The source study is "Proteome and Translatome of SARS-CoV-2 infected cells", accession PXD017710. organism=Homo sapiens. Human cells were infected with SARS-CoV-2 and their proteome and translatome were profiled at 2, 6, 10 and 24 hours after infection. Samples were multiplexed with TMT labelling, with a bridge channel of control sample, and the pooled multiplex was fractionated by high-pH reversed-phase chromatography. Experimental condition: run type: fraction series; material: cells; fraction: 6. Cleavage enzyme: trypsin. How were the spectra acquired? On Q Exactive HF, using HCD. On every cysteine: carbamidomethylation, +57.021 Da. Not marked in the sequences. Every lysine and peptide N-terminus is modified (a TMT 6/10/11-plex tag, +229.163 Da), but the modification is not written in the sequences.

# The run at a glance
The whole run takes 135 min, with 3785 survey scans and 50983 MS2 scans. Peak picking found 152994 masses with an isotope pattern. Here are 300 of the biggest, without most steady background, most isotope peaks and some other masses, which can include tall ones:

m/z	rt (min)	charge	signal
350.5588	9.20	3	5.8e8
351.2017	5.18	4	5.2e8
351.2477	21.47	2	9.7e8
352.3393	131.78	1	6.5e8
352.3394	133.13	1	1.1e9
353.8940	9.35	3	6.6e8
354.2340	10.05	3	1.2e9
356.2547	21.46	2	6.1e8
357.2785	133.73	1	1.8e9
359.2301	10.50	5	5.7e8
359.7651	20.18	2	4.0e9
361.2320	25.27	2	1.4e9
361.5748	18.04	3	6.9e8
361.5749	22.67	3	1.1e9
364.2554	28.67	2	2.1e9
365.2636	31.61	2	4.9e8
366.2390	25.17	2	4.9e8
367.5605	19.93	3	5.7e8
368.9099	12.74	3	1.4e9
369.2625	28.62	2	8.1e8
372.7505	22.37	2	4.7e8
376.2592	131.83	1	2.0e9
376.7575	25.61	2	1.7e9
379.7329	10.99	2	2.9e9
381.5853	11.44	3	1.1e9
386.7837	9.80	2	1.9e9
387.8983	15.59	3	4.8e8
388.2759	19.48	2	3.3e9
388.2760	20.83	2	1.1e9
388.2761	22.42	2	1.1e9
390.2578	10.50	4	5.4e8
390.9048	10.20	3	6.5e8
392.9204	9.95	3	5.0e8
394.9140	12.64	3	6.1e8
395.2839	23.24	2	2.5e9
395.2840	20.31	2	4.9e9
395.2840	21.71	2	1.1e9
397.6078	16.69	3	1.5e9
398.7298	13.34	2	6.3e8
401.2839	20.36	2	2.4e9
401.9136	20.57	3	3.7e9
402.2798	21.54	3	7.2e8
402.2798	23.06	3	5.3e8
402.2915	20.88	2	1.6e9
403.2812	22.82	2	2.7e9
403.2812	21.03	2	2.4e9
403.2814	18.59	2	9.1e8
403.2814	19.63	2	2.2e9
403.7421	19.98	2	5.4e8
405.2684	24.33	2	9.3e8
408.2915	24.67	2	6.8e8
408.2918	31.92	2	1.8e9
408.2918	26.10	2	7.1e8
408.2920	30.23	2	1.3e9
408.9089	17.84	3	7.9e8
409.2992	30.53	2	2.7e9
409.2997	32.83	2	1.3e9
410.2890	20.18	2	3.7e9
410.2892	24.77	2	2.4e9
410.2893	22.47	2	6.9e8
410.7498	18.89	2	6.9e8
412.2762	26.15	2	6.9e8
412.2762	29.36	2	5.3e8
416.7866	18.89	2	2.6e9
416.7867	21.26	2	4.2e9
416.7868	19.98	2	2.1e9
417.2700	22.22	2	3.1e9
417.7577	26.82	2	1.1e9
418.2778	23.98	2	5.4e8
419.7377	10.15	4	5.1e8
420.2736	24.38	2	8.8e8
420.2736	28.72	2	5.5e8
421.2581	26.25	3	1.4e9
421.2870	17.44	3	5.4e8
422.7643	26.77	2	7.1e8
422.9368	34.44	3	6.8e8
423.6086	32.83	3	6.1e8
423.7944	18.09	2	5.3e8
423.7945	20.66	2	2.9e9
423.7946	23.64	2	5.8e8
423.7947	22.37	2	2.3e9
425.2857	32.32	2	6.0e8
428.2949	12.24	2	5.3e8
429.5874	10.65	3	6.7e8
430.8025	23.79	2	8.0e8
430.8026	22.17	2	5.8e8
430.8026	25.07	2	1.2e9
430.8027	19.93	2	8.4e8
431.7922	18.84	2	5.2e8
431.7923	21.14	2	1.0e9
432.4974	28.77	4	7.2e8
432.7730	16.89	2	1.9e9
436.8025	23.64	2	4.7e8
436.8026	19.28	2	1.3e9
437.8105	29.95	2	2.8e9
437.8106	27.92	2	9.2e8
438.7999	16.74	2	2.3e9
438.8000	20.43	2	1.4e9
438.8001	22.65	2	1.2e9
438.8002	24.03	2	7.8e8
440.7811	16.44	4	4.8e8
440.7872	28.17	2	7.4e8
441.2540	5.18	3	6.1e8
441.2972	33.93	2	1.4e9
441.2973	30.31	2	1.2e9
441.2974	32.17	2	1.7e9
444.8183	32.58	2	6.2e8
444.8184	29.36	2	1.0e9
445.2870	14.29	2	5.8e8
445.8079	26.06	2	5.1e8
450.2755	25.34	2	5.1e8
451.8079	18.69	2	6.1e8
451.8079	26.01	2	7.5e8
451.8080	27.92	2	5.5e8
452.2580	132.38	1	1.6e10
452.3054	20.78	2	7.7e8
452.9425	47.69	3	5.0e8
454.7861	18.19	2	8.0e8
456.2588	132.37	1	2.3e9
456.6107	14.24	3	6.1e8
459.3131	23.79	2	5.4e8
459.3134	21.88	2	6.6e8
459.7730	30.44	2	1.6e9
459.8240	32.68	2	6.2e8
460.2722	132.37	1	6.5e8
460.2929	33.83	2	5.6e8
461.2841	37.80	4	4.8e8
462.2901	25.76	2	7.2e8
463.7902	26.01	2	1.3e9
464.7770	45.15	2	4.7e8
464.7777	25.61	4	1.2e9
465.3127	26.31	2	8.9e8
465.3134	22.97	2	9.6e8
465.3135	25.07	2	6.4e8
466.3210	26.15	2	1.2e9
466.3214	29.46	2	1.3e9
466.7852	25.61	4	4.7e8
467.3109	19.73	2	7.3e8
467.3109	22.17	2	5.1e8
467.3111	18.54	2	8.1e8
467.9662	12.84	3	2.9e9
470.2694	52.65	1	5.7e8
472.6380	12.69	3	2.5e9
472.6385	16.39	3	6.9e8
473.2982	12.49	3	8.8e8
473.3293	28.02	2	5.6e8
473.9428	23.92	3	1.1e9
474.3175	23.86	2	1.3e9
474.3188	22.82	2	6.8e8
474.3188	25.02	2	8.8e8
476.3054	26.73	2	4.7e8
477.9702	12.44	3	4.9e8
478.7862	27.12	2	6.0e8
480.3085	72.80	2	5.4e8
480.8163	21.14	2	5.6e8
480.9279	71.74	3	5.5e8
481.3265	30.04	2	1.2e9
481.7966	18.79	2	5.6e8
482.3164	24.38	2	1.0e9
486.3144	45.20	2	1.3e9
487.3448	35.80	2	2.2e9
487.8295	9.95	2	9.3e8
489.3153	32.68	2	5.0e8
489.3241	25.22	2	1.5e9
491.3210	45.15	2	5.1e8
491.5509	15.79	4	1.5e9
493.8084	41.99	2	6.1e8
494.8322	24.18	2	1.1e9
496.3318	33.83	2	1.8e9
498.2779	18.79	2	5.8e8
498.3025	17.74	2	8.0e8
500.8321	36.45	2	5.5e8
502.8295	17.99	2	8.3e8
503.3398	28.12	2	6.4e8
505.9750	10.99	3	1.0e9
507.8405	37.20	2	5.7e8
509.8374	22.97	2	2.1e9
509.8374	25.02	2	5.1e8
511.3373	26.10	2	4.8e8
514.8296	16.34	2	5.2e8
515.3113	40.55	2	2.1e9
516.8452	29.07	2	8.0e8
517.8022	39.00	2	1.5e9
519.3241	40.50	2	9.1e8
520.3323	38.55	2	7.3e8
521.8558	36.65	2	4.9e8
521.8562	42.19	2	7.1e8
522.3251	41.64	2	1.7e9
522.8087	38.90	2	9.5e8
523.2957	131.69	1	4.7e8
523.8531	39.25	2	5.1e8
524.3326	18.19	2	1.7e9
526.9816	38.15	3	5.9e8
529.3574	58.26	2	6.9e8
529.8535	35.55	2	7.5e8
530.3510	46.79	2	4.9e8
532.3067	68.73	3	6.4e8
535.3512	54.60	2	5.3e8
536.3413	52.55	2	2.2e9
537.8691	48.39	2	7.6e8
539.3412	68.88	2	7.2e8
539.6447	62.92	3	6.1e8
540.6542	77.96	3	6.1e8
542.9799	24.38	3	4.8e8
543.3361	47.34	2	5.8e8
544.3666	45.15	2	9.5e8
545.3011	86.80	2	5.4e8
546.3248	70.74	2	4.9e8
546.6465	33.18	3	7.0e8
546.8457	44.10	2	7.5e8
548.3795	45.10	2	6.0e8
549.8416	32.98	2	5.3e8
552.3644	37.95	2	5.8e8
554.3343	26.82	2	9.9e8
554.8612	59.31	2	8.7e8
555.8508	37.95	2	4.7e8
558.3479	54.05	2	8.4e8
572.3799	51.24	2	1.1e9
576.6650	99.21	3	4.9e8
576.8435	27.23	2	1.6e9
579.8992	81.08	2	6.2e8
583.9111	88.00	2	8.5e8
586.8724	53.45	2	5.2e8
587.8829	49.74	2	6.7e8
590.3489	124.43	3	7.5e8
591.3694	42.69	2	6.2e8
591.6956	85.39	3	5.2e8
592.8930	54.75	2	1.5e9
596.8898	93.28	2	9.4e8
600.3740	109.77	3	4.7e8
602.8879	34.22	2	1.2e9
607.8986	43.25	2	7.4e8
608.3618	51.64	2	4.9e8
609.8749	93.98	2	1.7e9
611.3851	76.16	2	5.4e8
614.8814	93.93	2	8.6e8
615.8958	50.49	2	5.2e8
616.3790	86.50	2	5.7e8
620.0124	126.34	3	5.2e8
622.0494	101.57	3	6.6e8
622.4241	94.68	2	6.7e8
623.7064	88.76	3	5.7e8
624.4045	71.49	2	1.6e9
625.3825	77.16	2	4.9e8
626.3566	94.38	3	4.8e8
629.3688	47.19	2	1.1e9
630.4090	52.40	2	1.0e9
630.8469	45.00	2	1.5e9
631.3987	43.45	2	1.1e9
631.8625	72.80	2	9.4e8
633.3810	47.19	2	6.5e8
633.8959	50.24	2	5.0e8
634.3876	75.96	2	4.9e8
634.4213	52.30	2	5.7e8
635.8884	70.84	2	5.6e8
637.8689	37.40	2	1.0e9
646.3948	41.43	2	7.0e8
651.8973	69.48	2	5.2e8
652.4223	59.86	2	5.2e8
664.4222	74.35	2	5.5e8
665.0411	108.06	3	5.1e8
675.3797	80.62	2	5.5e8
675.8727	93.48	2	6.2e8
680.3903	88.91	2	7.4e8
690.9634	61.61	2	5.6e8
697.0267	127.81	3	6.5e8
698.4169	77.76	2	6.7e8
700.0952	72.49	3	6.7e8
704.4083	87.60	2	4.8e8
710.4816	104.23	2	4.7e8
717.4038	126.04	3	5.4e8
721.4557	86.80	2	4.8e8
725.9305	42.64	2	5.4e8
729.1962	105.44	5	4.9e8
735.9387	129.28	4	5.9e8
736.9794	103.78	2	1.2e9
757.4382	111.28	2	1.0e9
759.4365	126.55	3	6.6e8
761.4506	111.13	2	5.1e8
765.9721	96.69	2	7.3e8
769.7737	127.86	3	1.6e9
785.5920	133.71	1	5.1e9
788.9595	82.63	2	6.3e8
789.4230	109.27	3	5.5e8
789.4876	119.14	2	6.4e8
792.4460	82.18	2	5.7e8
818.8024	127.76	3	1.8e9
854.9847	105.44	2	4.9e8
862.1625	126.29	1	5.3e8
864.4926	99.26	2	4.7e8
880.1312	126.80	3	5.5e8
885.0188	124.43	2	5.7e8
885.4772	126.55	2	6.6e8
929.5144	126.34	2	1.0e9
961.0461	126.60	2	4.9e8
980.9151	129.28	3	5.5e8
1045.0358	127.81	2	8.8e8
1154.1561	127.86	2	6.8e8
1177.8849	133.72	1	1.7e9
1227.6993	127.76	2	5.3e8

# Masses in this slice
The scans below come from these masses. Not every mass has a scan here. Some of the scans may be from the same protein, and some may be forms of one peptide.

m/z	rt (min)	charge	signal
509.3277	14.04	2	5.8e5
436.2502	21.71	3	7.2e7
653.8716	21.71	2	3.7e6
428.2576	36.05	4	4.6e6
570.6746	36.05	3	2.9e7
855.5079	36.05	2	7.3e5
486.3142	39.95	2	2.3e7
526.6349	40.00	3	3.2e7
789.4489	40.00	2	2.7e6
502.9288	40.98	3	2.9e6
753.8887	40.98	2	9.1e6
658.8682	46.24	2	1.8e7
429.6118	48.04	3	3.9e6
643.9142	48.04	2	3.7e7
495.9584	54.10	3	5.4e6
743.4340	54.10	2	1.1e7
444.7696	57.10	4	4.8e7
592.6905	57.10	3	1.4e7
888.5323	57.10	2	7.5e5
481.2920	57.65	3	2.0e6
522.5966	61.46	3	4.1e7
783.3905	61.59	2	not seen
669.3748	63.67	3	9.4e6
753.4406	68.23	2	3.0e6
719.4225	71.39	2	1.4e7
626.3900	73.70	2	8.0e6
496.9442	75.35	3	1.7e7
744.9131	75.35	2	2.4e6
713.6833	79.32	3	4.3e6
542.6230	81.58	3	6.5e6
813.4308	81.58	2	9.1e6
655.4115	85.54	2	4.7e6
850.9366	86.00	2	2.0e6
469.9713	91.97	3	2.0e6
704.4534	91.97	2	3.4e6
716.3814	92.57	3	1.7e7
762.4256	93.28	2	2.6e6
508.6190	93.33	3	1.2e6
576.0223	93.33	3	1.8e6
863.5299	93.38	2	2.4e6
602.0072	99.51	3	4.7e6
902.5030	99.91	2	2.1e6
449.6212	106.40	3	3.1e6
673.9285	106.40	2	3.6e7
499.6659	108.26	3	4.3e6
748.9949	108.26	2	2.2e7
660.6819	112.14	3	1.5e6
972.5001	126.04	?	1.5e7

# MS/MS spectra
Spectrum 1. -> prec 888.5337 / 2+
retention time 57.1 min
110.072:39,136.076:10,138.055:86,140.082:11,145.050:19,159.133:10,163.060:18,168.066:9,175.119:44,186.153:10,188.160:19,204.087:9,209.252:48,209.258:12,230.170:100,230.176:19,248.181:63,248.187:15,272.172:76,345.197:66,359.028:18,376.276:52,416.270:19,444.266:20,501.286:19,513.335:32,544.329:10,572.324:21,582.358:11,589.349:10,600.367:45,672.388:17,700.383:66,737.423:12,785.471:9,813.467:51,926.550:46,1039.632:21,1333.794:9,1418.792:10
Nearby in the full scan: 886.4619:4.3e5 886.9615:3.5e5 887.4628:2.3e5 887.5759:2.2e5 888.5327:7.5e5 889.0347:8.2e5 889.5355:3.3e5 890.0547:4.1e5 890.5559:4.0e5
Matches:
1. DVGAQILLHSHK [almost certain, 99%]
Marked peaks:
y1	376.28
y2	513.34
y3	600.37
y4	737.42
b1	345.20
b2	444.27
b3	501.29
b4	572.32
b5	700.38
b6	813.47
b7	926.55
b8	1039.63
y3-H2O	582.36
a2	416.27
a4	544.33
a5	672.39
a6	785.47
immonium H	110.07
tag ion	230.17

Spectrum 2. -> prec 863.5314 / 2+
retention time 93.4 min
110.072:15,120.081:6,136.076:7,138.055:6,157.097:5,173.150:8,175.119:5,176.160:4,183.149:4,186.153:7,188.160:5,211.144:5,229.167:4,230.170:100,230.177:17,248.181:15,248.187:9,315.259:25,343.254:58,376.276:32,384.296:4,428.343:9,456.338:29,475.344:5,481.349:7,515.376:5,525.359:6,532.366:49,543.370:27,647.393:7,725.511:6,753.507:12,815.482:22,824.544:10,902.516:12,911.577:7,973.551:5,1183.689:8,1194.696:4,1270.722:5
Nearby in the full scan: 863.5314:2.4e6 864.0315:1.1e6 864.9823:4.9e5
Matches:
1. LISPLASPADGVK [almost certain, 99%]
Marked peaks:
y1	376.28
y2	475.34
y3	532.37
y4	647.39
y6	815.48
y7	902.52
y8	973.55
y10	1183.69
y11	1270.72
b1	343.25
b2	456.34
b3	543.37
b5	753.51
b6	824.54
b7	911.58
b10	1194.70
b3-H2O	525.36
a1	315.26
a2	428.34
a3	515.38
a5	725.51
int GV	157.10
int PL-CO	183.15
int PL	211.14
tag ion	230.17

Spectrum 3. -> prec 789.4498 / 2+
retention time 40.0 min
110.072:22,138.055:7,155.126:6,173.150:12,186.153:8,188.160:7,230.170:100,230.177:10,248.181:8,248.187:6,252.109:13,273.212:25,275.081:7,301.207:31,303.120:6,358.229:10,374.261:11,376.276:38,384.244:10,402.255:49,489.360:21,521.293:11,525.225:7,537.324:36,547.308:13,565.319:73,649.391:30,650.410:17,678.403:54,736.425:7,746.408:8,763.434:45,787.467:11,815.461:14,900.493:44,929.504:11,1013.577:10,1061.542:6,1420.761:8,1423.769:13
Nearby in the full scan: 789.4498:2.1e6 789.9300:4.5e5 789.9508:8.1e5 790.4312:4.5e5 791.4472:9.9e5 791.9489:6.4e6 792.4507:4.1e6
Matches:
1. ATYIHNCLK [almost certain, 99%]
Marked peaks:
y1	376.28
y2	489.36
y3	649.39
y4	763.43
y5	900.49
y6	1013.58
b1	301.21
b2	402.26
b3	565.32
b4	678.40
b5	815.46
b6	929.50
y4-NH3	746.41
b2-H2O	384.24
b3-H2O	547.31
a1	273.21
a2	374.26
a3	537.32
a4	650.41
a5	787.47
int HN	252.11
int NC	275.08
int IHNC	525.23
immonium H	110.07
tag ion	230.17

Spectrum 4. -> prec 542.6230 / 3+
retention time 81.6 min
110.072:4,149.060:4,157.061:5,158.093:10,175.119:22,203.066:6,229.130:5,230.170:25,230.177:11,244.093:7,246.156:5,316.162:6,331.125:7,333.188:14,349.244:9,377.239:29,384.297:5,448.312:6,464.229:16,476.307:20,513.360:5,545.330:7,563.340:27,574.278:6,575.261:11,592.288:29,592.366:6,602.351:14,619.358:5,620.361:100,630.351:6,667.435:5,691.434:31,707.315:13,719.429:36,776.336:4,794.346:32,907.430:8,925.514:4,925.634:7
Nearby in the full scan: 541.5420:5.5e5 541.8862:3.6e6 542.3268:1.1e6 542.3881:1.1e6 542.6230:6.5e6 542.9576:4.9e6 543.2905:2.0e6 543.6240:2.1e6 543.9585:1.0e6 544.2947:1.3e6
Matches:
1. FVSGVLSDQMSAR [almost certain, 99%]
Marked peaks:
y1	175.12
y2	246.16
y3	333.19
y4	464.23
y5	592.29
y6	707.32
y7	794.35
y8	907.43
b1	377.24
b2	476.31
b3	563.34
b4	620.36
b5	719.43
y1-NH3	158.09
y2-NH3	229.13
y3-NH3	316.16
y5-H2O	574.28
y5-NH3	575.26
y7-H2O	776.34
b3-H2O	545.33
b4-H2O	602.35
a1	349.24
a2	448.31
a4	592.37
a5	691.43
int SD	203.07
int DQ	244.09
int SDQ	331.13
tag ion	230.17

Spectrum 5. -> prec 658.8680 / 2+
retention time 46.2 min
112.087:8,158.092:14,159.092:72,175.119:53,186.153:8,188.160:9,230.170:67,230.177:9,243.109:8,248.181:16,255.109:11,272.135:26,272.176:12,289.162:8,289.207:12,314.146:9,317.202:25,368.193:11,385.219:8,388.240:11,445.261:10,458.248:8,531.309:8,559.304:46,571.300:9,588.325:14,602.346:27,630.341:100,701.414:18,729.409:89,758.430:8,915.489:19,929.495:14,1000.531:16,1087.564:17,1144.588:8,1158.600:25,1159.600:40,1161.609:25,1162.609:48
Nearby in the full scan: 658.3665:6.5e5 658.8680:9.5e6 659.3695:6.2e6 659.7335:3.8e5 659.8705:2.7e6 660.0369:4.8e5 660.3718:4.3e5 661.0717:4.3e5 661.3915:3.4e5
Matches:
1. SAGNAVWLNR [almost certain, 99%]
Marked peaks:
y1	175.12
y2	289.16
y4	588.33
y6	758.43
y8	929.50
y9	1000.53
b1	317.20
b2	388.24
b3	445.26
b4	559.30
b5	630.34
b6	729.41
b7	915.49
y1-NH3	158.09
y2-NH3	272.14
y3-NH3	385.22
y4-NH3	571.30
a1	289.21
a4	531.31
a5	602.35
a6	701.41
int AGN	243.11
int AGNA	314.15
immonium R-NH3	112.09
immonium W	159.09
tag ion	230.17

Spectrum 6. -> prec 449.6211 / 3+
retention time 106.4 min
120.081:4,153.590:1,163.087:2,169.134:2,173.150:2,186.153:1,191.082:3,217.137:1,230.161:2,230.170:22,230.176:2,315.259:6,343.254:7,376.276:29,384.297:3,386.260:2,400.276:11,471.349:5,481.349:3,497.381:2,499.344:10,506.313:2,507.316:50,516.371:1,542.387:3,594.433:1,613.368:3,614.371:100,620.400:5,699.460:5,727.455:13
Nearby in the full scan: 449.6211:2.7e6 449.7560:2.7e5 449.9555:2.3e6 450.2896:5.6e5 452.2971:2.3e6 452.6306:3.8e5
Matches:
1. IGVDLIMK [almost certain, 99%]
Marked peaks:
y1	376.28
y2	507.32
y3	620.40
b1	343.25
b2	400.28
b3	499.34
b4	614.37
b5	727.46
a1	315.26
a3	471.35
a5	699.46
tag ion	230.17

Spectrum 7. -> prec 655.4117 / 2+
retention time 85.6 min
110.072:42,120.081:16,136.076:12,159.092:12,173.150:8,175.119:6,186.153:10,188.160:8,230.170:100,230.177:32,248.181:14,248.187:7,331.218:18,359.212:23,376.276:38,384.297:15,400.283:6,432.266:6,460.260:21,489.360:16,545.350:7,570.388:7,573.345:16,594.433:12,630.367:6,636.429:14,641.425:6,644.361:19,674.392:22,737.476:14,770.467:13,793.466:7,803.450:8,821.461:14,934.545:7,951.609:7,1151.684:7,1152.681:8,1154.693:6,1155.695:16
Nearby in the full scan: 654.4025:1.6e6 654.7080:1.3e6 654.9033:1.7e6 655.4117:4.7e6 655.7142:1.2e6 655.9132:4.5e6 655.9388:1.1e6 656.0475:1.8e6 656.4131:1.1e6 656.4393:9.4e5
Matches:
1. ETLTFLK [almost certain, 99%]
Marked peaks:
y1	376.28
y2	489.36
y3	636.43
y4	737.48
y6	951.61
b1	359.21
b2	460.26
b3	573.35
b4	674.39
b5	821.46
b6	934.55
b5-H2O	803.45
a1	331.22
a2	432.27
a3	545.35
a5	793.47
immonium F	120.08
tag ion	230.17

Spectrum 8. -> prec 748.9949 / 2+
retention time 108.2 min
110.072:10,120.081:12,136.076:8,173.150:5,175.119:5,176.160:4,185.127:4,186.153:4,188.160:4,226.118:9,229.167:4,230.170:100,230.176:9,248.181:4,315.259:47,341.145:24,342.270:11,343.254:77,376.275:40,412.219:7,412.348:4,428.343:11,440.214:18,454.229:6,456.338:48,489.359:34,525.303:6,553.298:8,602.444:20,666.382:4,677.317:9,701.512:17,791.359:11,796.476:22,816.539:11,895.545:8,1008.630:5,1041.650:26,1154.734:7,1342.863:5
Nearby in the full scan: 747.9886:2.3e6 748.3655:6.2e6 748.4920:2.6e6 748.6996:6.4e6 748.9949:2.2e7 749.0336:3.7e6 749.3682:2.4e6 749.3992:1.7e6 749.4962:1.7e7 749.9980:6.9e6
Matches:
1. ILPQDVILK [almost certain, 99%]
Marked peaks:
y1	376.28
y2	489.36
y3	602.44
y4	701.51
y5	816.54
y7	1041.65
y8	1154.73
b1	343.25
b2	456.34
b5	796.48
b6	895.55
b7	1008.63
a1	315.26
a2	428.34
int PQ	226.12
int PQD	341.15
int PQDV	440.21
int LPQD	454.23
int PQDVI	553.30
int PQDVIL	666.38
tag ion	230.17

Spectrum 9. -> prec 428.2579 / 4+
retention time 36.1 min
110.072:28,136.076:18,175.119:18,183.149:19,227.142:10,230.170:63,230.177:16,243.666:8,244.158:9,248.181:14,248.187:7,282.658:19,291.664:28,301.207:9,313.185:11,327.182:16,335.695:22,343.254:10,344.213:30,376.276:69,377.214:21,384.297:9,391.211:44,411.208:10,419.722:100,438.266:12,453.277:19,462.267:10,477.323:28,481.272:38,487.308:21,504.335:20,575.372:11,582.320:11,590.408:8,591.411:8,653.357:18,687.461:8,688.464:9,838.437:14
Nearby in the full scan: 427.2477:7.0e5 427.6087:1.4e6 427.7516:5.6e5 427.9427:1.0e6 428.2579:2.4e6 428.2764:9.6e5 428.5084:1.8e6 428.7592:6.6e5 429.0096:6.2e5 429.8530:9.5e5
Matches:
1. AHSGAQGLLAAQK [almost certain, 99%]
Marked peaks:
y1	376.28
y2	504.34
y3	575.37
b1	301.21
b2	438.27
b4	582.32
b4(2+)	291.66
b5	653.36
b5(2+)	327.18
b6(2+)	391.21
b7	838.44
b7(2+)	419.72
y2-NH3	487.31
y2-NH3(2+)	244.16
b4-H2O(2+)	282.66
b7-NH3(2+)	411.21
immonium H	110.07
tag ion	230.17

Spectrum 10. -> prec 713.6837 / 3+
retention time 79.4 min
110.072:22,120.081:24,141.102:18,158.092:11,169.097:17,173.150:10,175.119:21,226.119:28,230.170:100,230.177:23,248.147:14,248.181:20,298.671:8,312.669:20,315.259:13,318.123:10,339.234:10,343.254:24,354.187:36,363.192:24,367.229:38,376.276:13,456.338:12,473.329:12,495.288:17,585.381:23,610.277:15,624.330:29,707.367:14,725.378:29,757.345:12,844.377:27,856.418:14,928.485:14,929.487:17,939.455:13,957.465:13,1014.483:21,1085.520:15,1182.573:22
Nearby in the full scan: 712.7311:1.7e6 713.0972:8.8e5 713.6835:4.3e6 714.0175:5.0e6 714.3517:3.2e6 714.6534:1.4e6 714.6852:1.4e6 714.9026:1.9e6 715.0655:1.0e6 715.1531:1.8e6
Matches:
1. HQETMTPAGLSFFQCR [almost certain, 99%]
Marked peaks:
y1	175.12
y4	610.28
y5	757.35
y6	844.38
y8	1014.48
y9	1085.52
b1	367.23
b2	495.29
b2(2+)	248.15
b3	624.33
b3(2+)	312.67
b4	725.38
b4(2+)	363.19
b5	856.42
b6	957.47
b9	1182.57
y1-NH3	158.09
y2-NH3	318.12
b4-H2O	707.37
b4-H2O(2+)	354.19
b6-H2O	939.46
a1	339.23
int PA-CO	141.10
int PA	169.10
int PAG	226.12
immonium H	110.07
immonium F	120.08
tag ion	230.17

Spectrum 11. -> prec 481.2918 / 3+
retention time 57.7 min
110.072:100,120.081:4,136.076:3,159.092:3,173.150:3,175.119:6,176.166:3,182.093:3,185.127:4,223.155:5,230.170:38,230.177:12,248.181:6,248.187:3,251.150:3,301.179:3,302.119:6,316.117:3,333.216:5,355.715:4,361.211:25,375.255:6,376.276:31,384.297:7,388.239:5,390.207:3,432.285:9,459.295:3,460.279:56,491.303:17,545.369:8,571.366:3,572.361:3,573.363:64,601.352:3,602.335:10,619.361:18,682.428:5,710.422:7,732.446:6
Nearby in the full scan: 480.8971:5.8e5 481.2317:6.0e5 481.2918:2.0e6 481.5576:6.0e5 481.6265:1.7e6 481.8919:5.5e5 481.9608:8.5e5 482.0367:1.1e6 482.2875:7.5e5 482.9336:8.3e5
Matches:
1. MVLHIQDK [almost certain, 99%]
Marked peaks:
y1	376.28
y2	491.30
y3	619.36
y4	732.45
b1	361.21
b2	460.28
b3	573.36
b4	710.42
b4(2+)	355.72
y3-H2O	601.35
y3-NH3	602.34
y3-H2O(2+)	301.18
a1	333.22
a2	432.29
a3	545.37
a4	682.43
int LH-CO	223.16
int LH	251.15
immonium H	110.07
tag ion	230.17

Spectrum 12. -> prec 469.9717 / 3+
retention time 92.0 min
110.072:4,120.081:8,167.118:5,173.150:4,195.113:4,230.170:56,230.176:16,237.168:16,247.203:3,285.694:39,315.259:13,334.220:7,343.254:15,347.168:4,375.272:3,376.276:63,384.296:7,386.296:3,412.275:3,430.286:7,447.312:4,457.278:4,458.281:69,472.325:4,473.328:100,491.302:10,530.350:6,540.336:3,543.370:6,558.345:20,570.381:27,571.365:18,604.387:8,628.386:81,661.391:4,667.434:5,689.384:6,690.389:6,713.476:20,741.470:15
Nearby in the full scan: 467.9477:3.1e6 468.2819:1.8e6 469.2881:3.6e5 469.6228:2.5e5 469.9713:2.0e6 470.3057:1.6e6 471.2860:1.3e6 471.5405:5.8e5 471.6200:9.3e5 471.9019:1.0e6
Matches:
1. IDIGLPPPK [almost certain, 99%]
Marked peaks:
y1	376.28
y2	473.33
y2(2+)	237.17
y3	570.38
y3(2+)	285.69
y4	667.43
y4(2+)	334.22
b1	343.25
b2	458.28
b3	571.37
b4	628.39
b5	741.47
a1	315.26
a2	430.29
a3	543.37
a5	713.48
int PP-CO	167.12
int PP	195.11
tag ion	230.17

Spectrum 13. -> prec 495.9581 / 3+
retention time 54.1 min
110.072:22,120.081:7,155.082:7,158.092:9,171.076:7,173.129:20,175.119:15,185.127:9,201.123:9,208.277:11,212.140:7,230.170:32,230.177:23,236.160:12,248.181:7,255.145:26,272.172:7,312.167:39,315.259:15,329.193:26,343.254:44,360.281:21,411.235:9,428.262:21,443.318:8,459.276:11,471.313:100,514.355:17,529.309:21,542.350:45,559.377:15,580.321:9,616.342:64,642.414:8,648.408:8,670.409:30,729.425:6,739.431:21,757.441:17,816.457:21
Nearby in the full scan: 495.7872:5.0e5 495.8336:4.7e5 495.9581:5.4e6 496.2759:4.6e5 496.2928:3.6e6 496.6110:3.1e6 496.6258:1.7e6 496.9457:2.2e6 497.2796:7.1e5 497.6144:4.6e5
Matches:
1. LQAQSLSTVGPR [almost certain, 99%]
Marked peaks:
y1	175.12
y2	272.17
y3	329.19
y4	428.26
y5	529.31
y6	616.34
y7	729.43
y8	816.46
b1	343.25
b2	471.31
b3	542.35
b4	670.41
b5	757.44
y1-NH3	158.09
y2-NH3	255.15
y3-NH3	312.17
y4-NH3	411.24
b5-H2O	739.43
a1	315.26
a2	443.32
a3	514.36
a4	642.41
int GP	155.08
int SL-CO	173.13
int SL	201.12
tag ion	230.17

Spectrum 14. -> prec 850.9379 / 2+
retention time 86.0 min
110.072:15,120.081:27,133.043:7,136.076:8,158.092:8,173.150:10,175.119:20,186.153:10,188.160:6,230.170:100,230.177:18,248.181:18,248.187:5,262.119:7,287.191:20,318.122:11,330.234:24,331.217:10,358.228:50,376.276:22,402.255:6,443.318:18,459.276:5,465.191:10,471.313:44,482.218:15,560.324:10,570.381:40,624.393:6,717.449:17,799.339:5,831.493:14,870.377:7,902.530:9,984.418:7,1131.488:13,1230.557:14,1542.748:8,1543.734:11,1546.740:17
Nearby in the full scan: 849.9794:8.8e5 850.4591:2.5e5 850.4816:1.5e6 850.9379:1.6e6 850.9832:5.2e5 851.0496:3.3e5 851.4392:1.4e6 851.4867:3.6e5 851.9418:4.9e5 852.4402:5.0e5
Matches:
1. GAIVFNATSEFCR [almost certain, 99%]
Marked peaks:
y1	175.12
y3	482.22
y6	799.34
y7	870.38
y8	984.42
y9	1131.49
y10	1230.56
b1	287.19
b2	358.23
b3	471.31
b4	570.38
b5	717.45
b6	831.49
b7	902.53
y1-NH3	158.09
y2-NH3	318.12
y3-NH3	465.19
a2	330.23
a3	443.32
int FN	262.12
immonium F	120.08
immonium C(cam)	133.04
tag ion	230.17

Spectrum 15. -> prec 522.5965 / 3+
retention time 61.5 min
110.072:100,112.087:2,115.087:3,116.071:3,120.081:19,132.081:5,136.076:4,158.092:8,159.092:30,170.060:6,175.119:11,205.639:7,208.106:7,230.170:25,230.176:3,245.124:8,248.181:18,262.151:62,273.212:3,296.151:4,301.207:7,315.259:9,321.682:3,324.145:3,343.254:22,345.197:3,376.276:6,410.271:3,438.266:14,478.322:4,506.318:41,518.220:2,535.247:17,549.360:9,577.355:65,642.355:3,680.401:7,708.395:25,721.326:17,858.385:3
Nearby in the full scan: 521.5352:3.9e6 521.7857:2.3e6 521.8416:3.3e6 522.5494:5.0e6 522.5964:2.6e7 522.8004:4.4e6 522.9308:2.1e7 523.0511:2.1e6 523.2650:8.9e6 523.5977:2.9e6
Matches:
1. IYAMHWGTDSR [almost certain, 99%]
Marked peaks:
y1	175.12
y2	262.15
y5	535.25
y6	721.33
y7	858.39
b1	343.25
b2	506.32
b3	577.36
b4	708.40
y1-NH3	158.09
y2-NH3	245.12
y5-NH3	518.22
a1	315.26
a2	478.32
a3	549.36
a4	680.40
int HW-CO	296.15
int HW	324.15
immonium H	110.07
immonium R-NH3	112.09
immonium Y	136.08
immonium W	159.09
tag ion	230.17

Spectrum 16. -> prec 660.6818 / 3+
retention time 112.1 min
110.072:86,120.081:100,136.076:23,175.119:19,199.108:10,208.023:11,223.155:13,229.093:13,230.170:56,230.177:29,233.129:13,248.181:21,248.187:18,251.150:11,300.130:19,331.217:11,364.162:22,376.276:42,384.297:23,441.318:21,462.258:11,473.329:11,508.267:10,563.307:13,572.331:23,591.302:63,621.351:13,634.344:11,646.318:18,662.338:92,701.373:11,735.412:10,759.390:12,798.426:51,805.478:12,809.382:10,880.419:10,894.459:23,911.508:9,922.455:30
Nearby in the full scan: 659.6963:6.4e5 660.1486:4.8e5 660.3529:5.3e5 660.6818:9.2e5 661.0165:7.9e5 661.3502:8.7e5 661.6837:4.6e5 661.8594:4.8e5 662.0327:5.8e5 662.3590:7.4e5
Matches:
1. TMEAPYFLPEHIFR [almost certain, 99%]
Marked peaks:
y1	175.12
y4	572.33
y5	701.37
y6	798.43
y7	911.51
b1	331.22
b2	462.26
b3	591.30
b4	662.34
b5	759.39
b6	922.46
b13-H2O(2+)	894.46
a3	563.31
a4	634.34
int HI-CO	223.16
int HI	251.15
int PEH	364.16
immonium H	110.07
immonium F	120.08
immonium Y	136.08
tag ion	230.17

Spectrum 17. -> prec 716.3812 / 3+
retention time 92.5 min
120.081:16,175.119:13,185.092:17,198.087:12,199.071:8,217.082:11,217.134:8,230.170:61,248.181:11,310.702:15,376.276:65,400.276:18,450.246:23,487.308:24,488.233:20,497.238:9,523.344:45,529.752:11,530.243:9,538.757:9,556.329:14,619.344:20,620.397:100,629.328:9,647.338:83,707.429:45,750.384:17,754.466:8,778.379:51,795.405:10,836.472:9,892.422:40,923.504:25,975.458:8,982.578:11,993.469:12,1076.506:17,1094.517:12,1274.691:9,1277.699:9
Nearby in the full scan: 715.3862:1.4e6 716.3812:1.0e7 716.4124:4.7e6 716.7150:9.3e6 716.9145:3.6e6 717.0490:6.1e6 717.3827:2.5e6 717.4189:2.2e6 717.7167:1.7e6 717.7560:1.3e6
Matches: unknown

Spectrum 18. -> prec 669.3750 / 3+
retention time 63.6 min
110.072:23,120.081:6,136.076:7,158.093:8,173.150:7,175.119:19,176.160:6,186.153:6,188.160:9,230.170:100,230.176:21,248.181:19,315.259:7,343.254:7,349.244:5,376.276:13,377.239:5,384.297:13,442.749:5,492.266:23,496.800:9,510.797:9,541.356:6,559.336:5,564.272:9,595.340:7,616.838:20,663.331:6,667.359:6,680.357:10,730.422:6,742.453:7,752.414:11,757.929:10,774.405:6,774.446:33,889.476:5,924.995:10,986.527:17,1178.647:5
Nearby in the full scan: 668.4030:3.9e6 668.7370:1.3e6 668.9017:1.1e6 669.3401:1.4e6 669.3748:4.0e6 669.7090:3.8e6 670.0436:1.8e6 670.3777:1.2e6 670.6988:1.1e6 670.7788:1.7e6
Matches:
1. FDGNKPDTLGLNTR [almost certain, 99%]
Marked peaks:
y1	175.12
y7	774.45
y8	889.48
y9	986.53
y12(2+)	757.93
b1	377.24
b2	492.27
b4	663.33
b5(2+)	510.80
b7(2+)	616.84
b8(2+)	667.36
b10(2+)	752.41
y1-NH3	158.09
a1	349.24
immonium F	120.08
tag ion	230.17

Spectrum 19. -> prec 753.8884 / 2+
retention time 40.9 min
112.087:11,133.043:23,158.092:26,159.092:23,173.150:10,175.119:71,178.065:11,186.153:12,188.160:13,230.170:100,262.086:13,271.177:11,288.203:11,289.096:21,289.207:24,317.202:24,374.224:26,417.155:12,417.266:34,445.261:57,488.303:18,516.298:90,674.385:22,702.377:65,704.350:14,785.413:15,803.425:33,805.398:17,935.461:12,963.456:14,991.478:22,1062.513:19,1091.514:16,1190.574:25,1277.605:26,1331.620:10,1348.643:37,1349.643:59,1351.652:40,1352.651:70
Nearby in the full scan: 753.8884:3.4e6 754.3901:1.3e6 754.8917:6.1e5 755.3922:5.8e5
Matches:
1. SGAAWTCQQLR [almost certain, 99%]
Marked peaks:
y1	175.12
y2	288.20
y5	704.35
y6	805.40
y7	991.48
y8	1062.51
y10	1190.57
b1	317.20
b2	374.22
b3	445.26
b4	516.30
b5	702.38
b6	803.43
b7	963.46
b8	1091.51
y1-NH3	158.09
y2-NH3	271.18
b6-H2O	785.41
a1	289.21
a3	417.27
a4	488.30
a5	674.39
a7	935.46
int TC	262.09
int CQ	289.10
int CQQ	417.16
immonium R-NH3	112.09
immonium C(cam)	133.04
immonium W	159.09
tag ion	230.17

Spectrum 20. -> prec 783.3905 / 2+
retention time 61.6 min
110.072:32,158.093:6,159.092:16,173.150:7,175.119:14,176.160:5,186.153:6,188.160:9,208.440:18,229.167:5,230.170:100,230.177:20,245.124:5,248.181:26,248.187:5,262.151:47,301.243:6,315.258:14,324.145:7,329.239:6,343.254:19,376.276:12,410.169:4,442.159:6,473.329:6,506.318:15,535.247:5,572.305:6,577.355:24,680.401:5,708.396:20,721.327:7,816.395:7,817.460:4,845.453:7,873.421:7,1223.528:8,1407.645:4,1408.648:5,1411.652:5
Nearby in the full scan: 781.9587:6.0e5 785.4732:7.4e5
The same neutral mass as scan 15, in a different charge state and at about the same time. Shared peaks include that scan's b1, b2, b3, b4, y1, y2, y5 and y6.
Matches:
1. IYAMHWGTDSR [almost certain, 99%]
Marked peaks:
y1	175.12
y2	262.15
y5	535.25
y6	721.33
y10	1223.53
b1	343.25
b2	506.32
b3	577.36
b4	708.40
b5	845.45
y1-NH3	158.09
y2-NH3	245.12
a1	315.26
a4	680.40
a5	817.46
int HW	324.15
immonium H	110.07
immonium W	159.09
tag ion	230.17

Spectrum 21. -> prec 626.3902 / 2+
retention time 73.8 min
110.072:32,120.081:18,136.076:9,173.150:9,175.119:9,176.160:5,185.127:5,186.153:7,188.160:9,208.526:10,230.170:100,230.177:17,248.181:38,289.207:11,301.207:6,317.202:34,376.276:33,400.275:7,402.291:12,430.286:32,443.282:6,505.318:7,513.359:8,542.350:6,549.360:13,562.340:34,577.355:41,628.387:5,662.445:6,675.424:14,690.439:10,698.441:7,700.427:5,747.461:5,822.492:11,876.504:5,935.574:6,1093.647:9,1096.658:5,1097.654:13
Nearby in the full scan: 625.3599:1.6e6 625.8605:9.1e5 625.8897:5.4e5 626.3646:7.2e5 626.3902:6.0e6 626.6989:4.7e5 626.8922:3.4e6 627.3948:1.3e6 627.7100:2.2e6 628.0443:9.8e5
Matches:
1. SLFIGEK [almost certain, 99%]
Marked peaks:
y1	376.28
y2	505.32
y3	562.34
y4	675.42
y5	822.49
y6	935.57
b1	317.20
b2	430.29
b3	577.36
b4	690.44
b5	747.46
b6	876.50
a1	289.21
a2	402.29
a3	549.36
a4	662.45
immonium F	120.08
tag ion	230.17

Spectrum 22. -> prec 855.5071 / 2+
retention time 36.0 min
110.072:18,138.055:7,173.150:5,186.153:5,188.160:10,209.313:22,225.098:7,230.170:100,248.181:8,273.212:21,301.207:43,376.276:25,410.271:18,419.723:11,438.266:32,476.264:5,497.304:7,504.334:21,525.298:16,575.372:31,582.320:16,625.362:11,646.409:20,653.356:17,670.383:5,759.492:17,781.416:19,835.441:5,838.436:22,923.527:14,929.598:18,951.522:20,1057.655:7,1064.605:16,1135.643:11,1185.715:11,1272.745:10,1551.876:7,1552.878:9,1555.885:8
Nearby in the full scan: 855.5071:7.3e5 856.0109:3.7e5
Same neutral mass as scan 9, at another charge and at about the same time. Shared peaks include that scan's b2, b4, b5, b7, b7(2+), y1, y2 and y3.
Matches:
1. AHSGAQGLLAAQK [almost certain, 99%]
Marked peaks:
y1	376.28
y2	504.33
y3	575.37
y4	646.41
y5	759.49
y7	929.60
y8	1057.66
y10	1185.72
y11	1272.75
b1	301.21
b2	438.27
b3	525.30
b4	582.32
b5	653.36
b6	781.42
b7	838.44
b7(2+)	419.72
b8	951.52
b8(2+)	476.26
b9	1064.61
b10	1135.64
a1	273.21
a2	410.27
a3	497.30
a5	625.36
a8	923.53
int HS	225.10
immonium H	110.07
tag ion	230.17

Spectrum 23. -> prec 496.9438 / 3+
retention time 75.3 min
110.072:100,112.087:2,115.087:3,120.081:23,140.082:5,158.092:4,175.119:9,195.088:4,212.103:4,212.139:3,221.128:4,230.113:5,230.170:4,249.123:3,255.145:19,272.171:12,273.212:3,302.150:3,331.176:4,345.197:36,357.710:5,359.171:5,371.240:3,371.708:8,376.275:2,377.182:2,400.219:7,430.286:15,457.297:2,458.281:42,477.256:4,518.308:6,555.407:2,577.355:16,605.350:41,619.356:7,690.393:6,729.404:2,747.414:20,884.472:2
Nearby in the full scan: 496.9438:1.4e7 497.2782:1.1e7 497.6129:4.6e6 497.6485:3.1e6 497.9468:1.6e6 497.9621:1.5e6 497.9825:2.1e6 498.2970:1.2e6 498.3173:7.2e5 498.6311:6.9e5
Matches:
1. DLFHGATFVPR [almost certain, 99%]
Marked peaks:
y1	175.12
y2	272.17
y3	371.24
y4	518.31
y5	619.36
y6	690.39
y7	747.41
y8	884.47
b1	345.20
b2	458.28
b3	605.35
b4(2+)	371.71
b5(2+)	400.22
y1-NH3	158.09
y2-NH3	255.15
y7-H2O	729.40
b7-H2O(2+)	477.26
a2	430.29
a3	577.36
int HG	195.09
int GAT-H2O	212.10
int TF-CO	221.13
int GAT	230.11
int TF	249.12
int GATF	377.18
immonium H	110.07
immonium R-NH3	112.09
immonium F	120.08
tag ion	230.17

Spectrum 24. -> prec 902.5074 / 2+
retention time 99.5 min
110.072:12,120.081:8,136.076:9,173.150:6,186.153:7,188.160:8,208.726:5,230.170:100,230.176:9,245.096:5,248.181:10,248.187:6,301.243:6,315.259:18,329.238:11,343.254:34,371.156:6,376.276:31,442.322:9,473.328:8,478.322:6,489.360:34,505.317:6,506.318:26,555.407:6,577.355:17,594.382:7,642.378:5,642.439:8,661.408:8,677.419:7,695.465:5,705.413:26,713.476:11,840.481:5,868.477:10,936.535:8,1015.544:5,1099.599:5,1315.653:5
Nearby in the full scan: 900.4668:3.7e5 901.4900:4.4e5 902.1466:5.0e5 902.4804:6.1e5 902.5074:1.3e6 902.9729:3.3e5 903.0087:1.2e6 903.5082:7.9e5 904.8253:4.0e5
Matches:
1. LYAQYFQGDLK [almost certain, 99%]
Marked peaks:
y1	376.28
y2	489.36
y4	661.41
y6	936.54
y7	1099.60
b1	343.25
b2	506.32
b3	577.36
b4	705.41
b5	868.48
b6	1015.54
b9	1315.65
a1	315.26
a2	478.32
a4	677.42
a5	840.48
immonium F	120.08
immonium Y	136.08
tag ion	230.17

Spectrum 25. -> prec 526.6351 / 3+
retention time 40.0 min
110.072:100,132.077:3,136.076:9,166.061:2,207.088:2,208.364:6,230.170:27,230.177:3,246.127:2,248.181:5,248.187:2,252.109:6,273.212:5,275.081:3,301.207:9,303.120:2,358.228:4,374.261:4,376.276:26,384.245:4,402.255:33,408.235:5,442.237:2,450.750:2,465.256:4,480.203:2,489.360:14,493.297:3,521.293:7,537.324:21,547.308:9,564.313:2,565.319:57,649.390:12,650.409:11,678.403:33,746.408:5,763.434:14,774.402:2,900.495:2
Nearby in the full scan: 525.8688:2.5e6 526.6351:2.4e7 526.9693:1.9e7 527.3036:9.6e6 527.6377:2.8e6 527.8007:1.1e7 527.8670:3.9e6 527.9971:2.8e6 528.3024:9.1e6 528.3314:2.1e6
The same neutral mass as scan 3, in a different charge state and at about the same time. The peaks in common include scan 3's b2, b3, b4, y1, y2, y3, y4 and y5.
Matches:
1. ATYIHNCLK [almost certain, 99%]
Marked peaks:
y1	376.28
y2	489.36
y3	649.39
y4	763.43
y5	900.50
y5(2+)	450.75
b1	301.21
b2	402.26
b3	565.32
b4	678.40
b5(2+)	408.24
b6(2+)	465.26
y4-NH3	746.41
y5-NH3(2+)	442.24
b2-H2O	384.25
b3-H2O	547.31
a1	273.21
a2	374.26
a3	537.32
a4	650.41
int HN	252.11
int NC	275.08
immonium H	110.07
immonium Y	136.08
tag ion	230.17

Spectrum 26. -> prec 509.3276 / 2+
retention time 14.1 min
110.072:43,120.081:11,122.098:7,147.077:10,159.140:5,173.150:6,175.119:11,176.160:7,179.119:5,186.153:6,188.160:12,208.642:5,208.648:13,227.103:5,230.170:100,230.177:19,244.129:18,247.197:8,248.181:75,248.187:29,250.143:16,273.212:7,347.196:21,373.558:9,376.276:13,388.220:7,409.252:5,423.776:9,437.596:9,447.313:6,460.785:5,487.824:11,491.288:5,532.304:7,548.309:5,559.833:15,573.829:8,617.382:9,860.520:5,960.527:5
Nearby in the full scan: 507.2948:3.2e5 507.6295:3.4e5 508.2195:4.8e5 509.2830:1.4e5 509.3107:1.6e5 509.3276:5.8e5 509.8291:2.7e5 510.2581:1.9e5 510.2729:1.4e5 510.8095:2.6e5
Matches: no confident match

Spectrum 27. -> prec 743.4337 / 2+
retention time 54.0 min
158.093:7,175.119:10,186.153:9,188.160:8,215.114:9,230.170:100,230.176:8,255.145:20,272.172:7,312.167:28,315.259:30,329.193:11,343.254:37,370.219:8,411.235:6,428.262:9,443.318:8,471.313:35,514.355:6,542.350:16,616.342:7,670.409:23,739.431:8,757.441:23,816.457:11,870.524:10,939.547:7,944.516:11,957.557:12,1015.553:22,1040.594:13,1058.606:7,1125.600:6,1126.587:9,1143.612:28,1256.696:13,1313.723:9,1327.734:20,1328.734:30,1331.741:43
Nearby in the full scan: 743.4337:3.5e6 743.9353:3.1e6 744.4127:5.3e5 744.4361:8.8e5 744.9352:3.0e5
The same neutral mass as scan 13, at another charge and at about the same time. Recurring here: scan 13's b4, b5, y1, y2, y3, y4, y6 and y8.
Matches:
1. LQAQSLSTVGPR [almost certain, 99%]
Marked peaks:
y1	175.12
y2	272.17
y3	329.19
y4	428.26
y6	616.34
y8	816.46
y9	944.52
y10	1015.55
y11	1143.61
b1	343.25
b2	471.31
b3	542.35
b4	670.41
b5	757.44
b6	870.52
b7	957.56
b8	1058.61
y1-NH3	158.09
y2-NH3	255.15
y3-NH3	312.17
y4-NH3	411.24
y11-H2O	1125.60
y11-NH3	1126.59
b5-H2O	739.43
b7-H2O	939.55
b8-H2O	1040.59
a1	315.26
a2	443.32
a3	514.36
tag ion	230.17

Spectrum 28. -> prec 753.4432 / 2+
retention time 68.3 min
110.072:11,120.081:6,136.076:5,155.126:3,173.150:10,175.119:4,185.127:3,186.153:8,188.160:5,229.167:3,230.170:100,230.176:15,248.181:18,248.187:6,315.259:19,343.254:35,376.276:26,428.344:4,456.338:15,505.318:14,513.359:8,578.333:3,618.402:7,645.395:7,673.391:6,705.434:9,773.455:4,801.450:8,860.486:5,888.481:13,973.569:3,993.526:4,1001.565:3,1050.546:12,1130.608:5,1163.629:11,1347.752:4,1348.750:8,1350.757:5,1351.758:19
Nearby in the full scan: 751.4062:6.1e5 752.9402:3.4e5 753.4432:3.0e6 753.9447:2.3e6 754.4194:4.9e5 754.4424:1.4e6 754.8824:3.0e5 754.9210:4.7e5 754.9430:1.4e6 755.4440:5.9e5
Matches:
1. LLGCQSIEK [almost certain, 99%]
Marked peaks:
y1	376.28
y2	505.32
y3	618.40
y4	705.43
y6	993.53
y7	1050.55
y8	1163.63
b1	343.25
b2	456.34
b3	513.36
b4	673.39
b5	801.45
b6	888.48
b7	1001.57
b8	1130.61
a1	315.26
a2	428.34
a4	645.40
a5	773.46
a6	860.49
a7	973.57
tag ion	230.17

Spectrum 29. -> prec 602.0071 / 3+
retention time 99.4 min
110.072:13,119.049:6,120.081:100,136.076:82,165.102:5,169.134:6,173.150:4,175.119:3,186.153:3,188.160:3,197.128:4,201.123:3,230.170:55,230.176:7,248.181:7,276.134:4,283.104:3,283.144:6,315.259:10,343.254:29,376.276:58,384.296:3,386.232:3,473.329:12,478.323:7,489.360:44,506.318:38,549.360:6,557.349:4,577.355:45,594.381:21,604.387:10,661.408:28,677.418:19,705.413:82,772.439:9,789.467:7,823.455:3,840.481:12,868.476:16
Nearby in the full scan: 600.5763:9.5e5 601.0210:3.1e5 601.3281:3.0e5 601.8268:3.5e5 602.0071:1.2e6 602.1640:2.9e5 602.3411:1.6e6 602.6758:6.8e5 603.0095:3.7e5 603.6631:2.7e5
The same neutral mass as scan 24, at another charge and at about the same time. Recurring here: scan 24's b1, b2, b3, b4, b5, y1, y2 and y4.
Matches:
1. LYAQYFQGDLK [almost certain, 99%]
Marked peaks:
y1	376.28
y2	489.36
y3	604.39
y4	661.41
y5	789.47
b1	343.25
b2	506.32
b3	577.36
b4	705.41
b5	868.48
y5-NH3	772.44
y5-H2O(2+)	386.23
a1	315.26
a2	478.32
a3	549.36
a4	677.42
a5	840.48
int FQ	276.13
immonium F	120.08
immonium Y	136.08
tag ion	230.17

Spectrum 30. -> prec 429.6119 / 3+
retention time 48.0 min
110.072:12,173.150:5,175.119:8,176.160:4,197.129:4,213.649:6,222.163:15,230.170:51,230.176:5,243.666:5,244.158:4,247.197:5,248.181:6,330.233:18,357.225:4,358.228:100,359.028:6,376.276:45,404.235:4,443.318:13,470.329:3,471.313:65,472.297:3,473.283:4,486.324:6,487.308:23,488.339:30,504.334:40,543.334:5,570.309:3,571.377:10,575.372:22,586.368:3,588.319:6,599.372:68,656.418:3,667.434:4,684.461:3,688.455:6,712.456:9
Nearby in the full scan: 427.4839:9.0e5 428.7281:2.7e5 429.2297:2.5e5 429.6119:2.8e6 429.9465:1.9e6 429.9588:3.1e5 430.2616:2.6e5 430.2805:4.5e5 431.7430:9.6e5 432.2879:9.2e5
Matches:
1. QIQLAQK [almost certain, 99%]
Marked peaks:
y1	376.28
y2	504.33
y3	575.37
y4	688.46
b1	358.23
b2	471.31
b3	599.37
b4	712.46
y2-H2O	486.32
y2-NH3	487.31
y2-NH3(2+)	244.16
a1	330.23
a2	443.32
a3	571.38
a4	684.46
tag ion	230.17

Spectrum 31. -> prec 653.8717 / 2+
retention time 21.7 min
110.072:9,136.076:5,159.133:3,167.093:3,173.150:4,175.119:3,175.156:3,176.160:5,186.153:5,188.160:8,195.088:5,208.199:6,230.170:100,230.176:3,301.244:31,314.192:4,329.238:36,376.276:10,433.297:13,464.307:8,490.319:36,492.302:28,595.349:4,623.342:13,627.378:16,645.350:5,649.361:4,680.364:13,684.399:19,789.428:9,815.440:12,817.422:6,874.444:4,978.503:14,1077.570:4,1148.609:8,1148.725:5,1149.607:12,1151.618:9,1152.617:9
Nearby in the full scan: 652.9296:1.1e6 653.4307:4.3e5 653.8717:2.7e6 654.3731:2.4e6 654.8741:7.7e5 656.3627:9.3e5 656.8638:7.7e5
Matches:
1. VYMGHGGK [almost certain, 99%]
Marked peaks:
y1	376.28
y2	433.30
y3	490.32
y4	627.38
y4(2+)	314.19
y5	684.40
y6	815.44
y7	978.50
b1	329.24
b2	492.30
b3	623.34
b4	680.36
b5	817.42
b6	874.44
a1	301.24
a2	464.31
a3	595.35
a5	789.43
int GH-CO	167.09
int GH	195.09
immonium H	110.07
immonium Y	136.08
tag ion	230.17

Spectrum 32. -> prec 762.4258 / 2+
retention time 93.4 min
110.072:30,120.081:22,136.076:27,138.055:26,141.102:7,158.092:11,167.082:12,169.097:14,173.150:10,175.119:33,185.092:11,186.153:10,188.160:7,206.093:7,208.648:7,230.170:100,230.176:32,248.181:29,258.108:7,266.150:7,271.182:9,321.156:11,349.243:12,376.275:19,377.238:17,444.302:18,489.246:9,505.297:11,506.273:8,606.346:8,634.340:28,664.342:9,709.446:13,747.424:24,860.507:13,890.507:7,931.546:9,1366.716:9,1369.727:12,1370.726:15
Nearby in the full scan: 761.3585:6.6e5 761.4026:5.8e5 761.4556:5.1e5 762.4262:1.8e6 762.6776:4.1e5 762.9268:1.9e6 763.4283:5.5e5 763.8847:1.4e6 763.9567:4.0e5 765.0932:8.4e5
Matches:
1. FQELLASPAYR [almost certain, 99%]
Marked peaks:
y1	175.12
y4	506.27
y6	664.34
y8	890.51
b1	377.24
b2	505.30
b3	634.34
b4	747.42
b5	860.51
b6	931.55
y1-NH3	158.09
y2-NH3	321.16
y4-NH3	489.25
a1	349.24
a3	606.35
immonium F	120.08
immonium Y	136.08
tag ion	230.17

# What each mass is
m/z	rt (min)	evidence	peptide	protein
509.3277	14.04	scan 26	unknown	-
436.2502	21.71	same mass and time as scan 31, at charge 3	VYMGHGGK	CNDP2
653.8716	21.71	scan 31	VYMGHGGK	CNDP2
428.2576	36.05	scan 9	AHSGAQGLLAAQK	YARS2
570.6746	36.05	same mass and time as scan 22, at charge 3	AHSGAQGLLAAQK	YARS2
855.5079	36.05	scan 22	AHSGAQGLLAAQK	YARS2
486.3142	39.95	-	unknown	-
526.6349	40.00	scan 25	ATYIHNCLK	VTA1
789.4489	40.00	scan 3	ATYIHNCLK	VTA1
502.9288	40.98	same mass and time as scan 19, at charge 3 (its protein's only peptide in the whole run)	SGAAWTCQQLR	MRPL47 (rests on one peptide)
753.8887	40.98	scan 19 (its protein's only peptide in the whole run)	SGAAWTCQQLR	MRPL47 (rests on one peptide)
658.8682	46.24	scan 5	SAGNAVWLNR	YARS2
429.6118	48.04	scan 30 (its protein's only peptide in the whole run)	QIQLAQK	HGS (rests on one peptide)
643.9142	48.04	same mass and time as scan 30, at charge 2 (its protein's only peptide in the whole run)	QIQLAQK	HGS (rests on one peptide)
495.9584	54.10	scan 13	LQAQSLSTVGPR	SART1
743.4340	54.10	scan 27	LQAQSLSTVGPR	SART1
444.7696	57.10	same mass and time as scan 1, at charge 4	DVGAQILLHSHK	CNDP2
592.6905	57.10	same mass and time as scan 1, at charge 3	DVGAQILLHSHK	CNDP2
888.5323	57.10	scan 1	DVGAQILLHSHK	CNDP2
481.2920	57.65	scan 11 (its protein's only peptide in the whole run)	MVLHIQDK	TYW5 (rests on one peptide)
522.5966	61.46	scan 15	IYAMHWGTDSR	GNB2 (or a close relative)
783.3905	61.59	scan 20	IYAMHWGTDSR	GNB2 (or a close relative)
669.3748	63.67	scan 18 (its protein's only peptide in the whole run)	FDGNKPDTLGLNTR	UGT2B4 (or a close relative) (rests on one peptide)
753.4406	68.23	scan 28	LLGCQSIEK	AHCTF1
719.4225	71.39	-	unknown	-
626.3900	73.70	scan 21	SLFIGEK	RBM34
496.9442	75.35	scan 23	DLFHGATFVPR	MRPL38
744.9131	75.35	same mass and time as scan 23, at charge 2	DLFHGATFVPR	MRPL38
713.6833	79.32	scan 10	HQETMTPAGLSFFQCR	MRPL38
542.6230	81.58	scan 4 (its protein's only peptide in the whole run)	FVSGVLSDQMSAR	SLC37A4 (rests on one peptide)
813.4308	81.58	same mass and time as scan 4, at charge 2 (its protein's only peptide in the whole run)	FVSGVLSDQMSAR	SLC37A4 (rests on one peptide)
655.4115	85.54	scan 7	ETLTFLK	AHCTF1
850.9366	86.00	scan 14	GAIVFNATSEFCR	SART1
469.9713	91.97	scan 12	IDIGLPPPK	MRPL38
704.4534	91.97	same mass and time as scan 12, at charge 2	IDIGLPPPK	MRPL38
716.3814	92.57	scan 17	unknown	-
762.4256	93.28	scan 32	FQELLASPAYR	SLX9
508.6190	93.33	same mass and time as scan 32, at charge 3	FQELLASPAYR	SLX9
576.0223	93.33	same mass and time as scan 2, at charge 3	LISPLASPADGVK	AHCTF1
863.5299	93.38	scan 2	LISPLASPADGVK	AHCTF1
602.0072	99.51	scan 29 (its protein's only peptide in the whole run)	LYAQYFQGDLK	PDK1 (rests on one peptide)
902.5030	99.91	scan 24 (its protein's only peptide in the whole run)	LYAQYFQGDLK	PDK1 (rests on one peptide)
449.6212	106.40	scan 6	IGVDLIMK	EIF3F
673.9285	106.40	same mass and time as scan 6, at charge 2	IGVDLIMK	EIF3F
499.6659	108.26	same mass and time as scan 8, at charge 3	ILPQDVILK	DDX27
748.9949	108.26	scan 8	ILPQDVILK	DDX27
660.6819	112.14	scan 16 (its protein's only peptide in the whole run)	TMEAPYFLPEHIFR	EFR3A (rests on one peptide)
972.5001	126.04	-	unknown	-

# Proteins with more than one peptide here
- Scans 1 and 31: 2 peptides of Cytosolic non-specific dipeptidase (CNDP2, Q96KP4). These scans cover residues 290-301 and 376-383 of its 475 residues.
- Scans 2, 7 and 28: 3 peptides of Protein ELYS (AHCTF1, Q8WYP5). These scans cover residues 351-359, 498-504 and 2220-2232 of its 2266 residues.
- Scans 5, 9 and 22: 2 peptides of Tyrosine--tRNA ligase, mitochondrial (YARS2, Q9Y2Z4). These scans cover residues 31-43 and 285-294 of its 477 residues.
- Scans 10, 12 and 23: 3 peptides of Large ribosomal subunit protein mL38 (MRPL38, Q96DV4). These scans cover residues 88-96, 160-170 and 307-322 of its 380 residues.
- Scans 13, 14 and 27: 2 peptides of U4/U6.U5 tri-snRNP-associated protein 1 (SART1, O43290). These scans cover residues 374-385 and 549-561 of its 800 residues.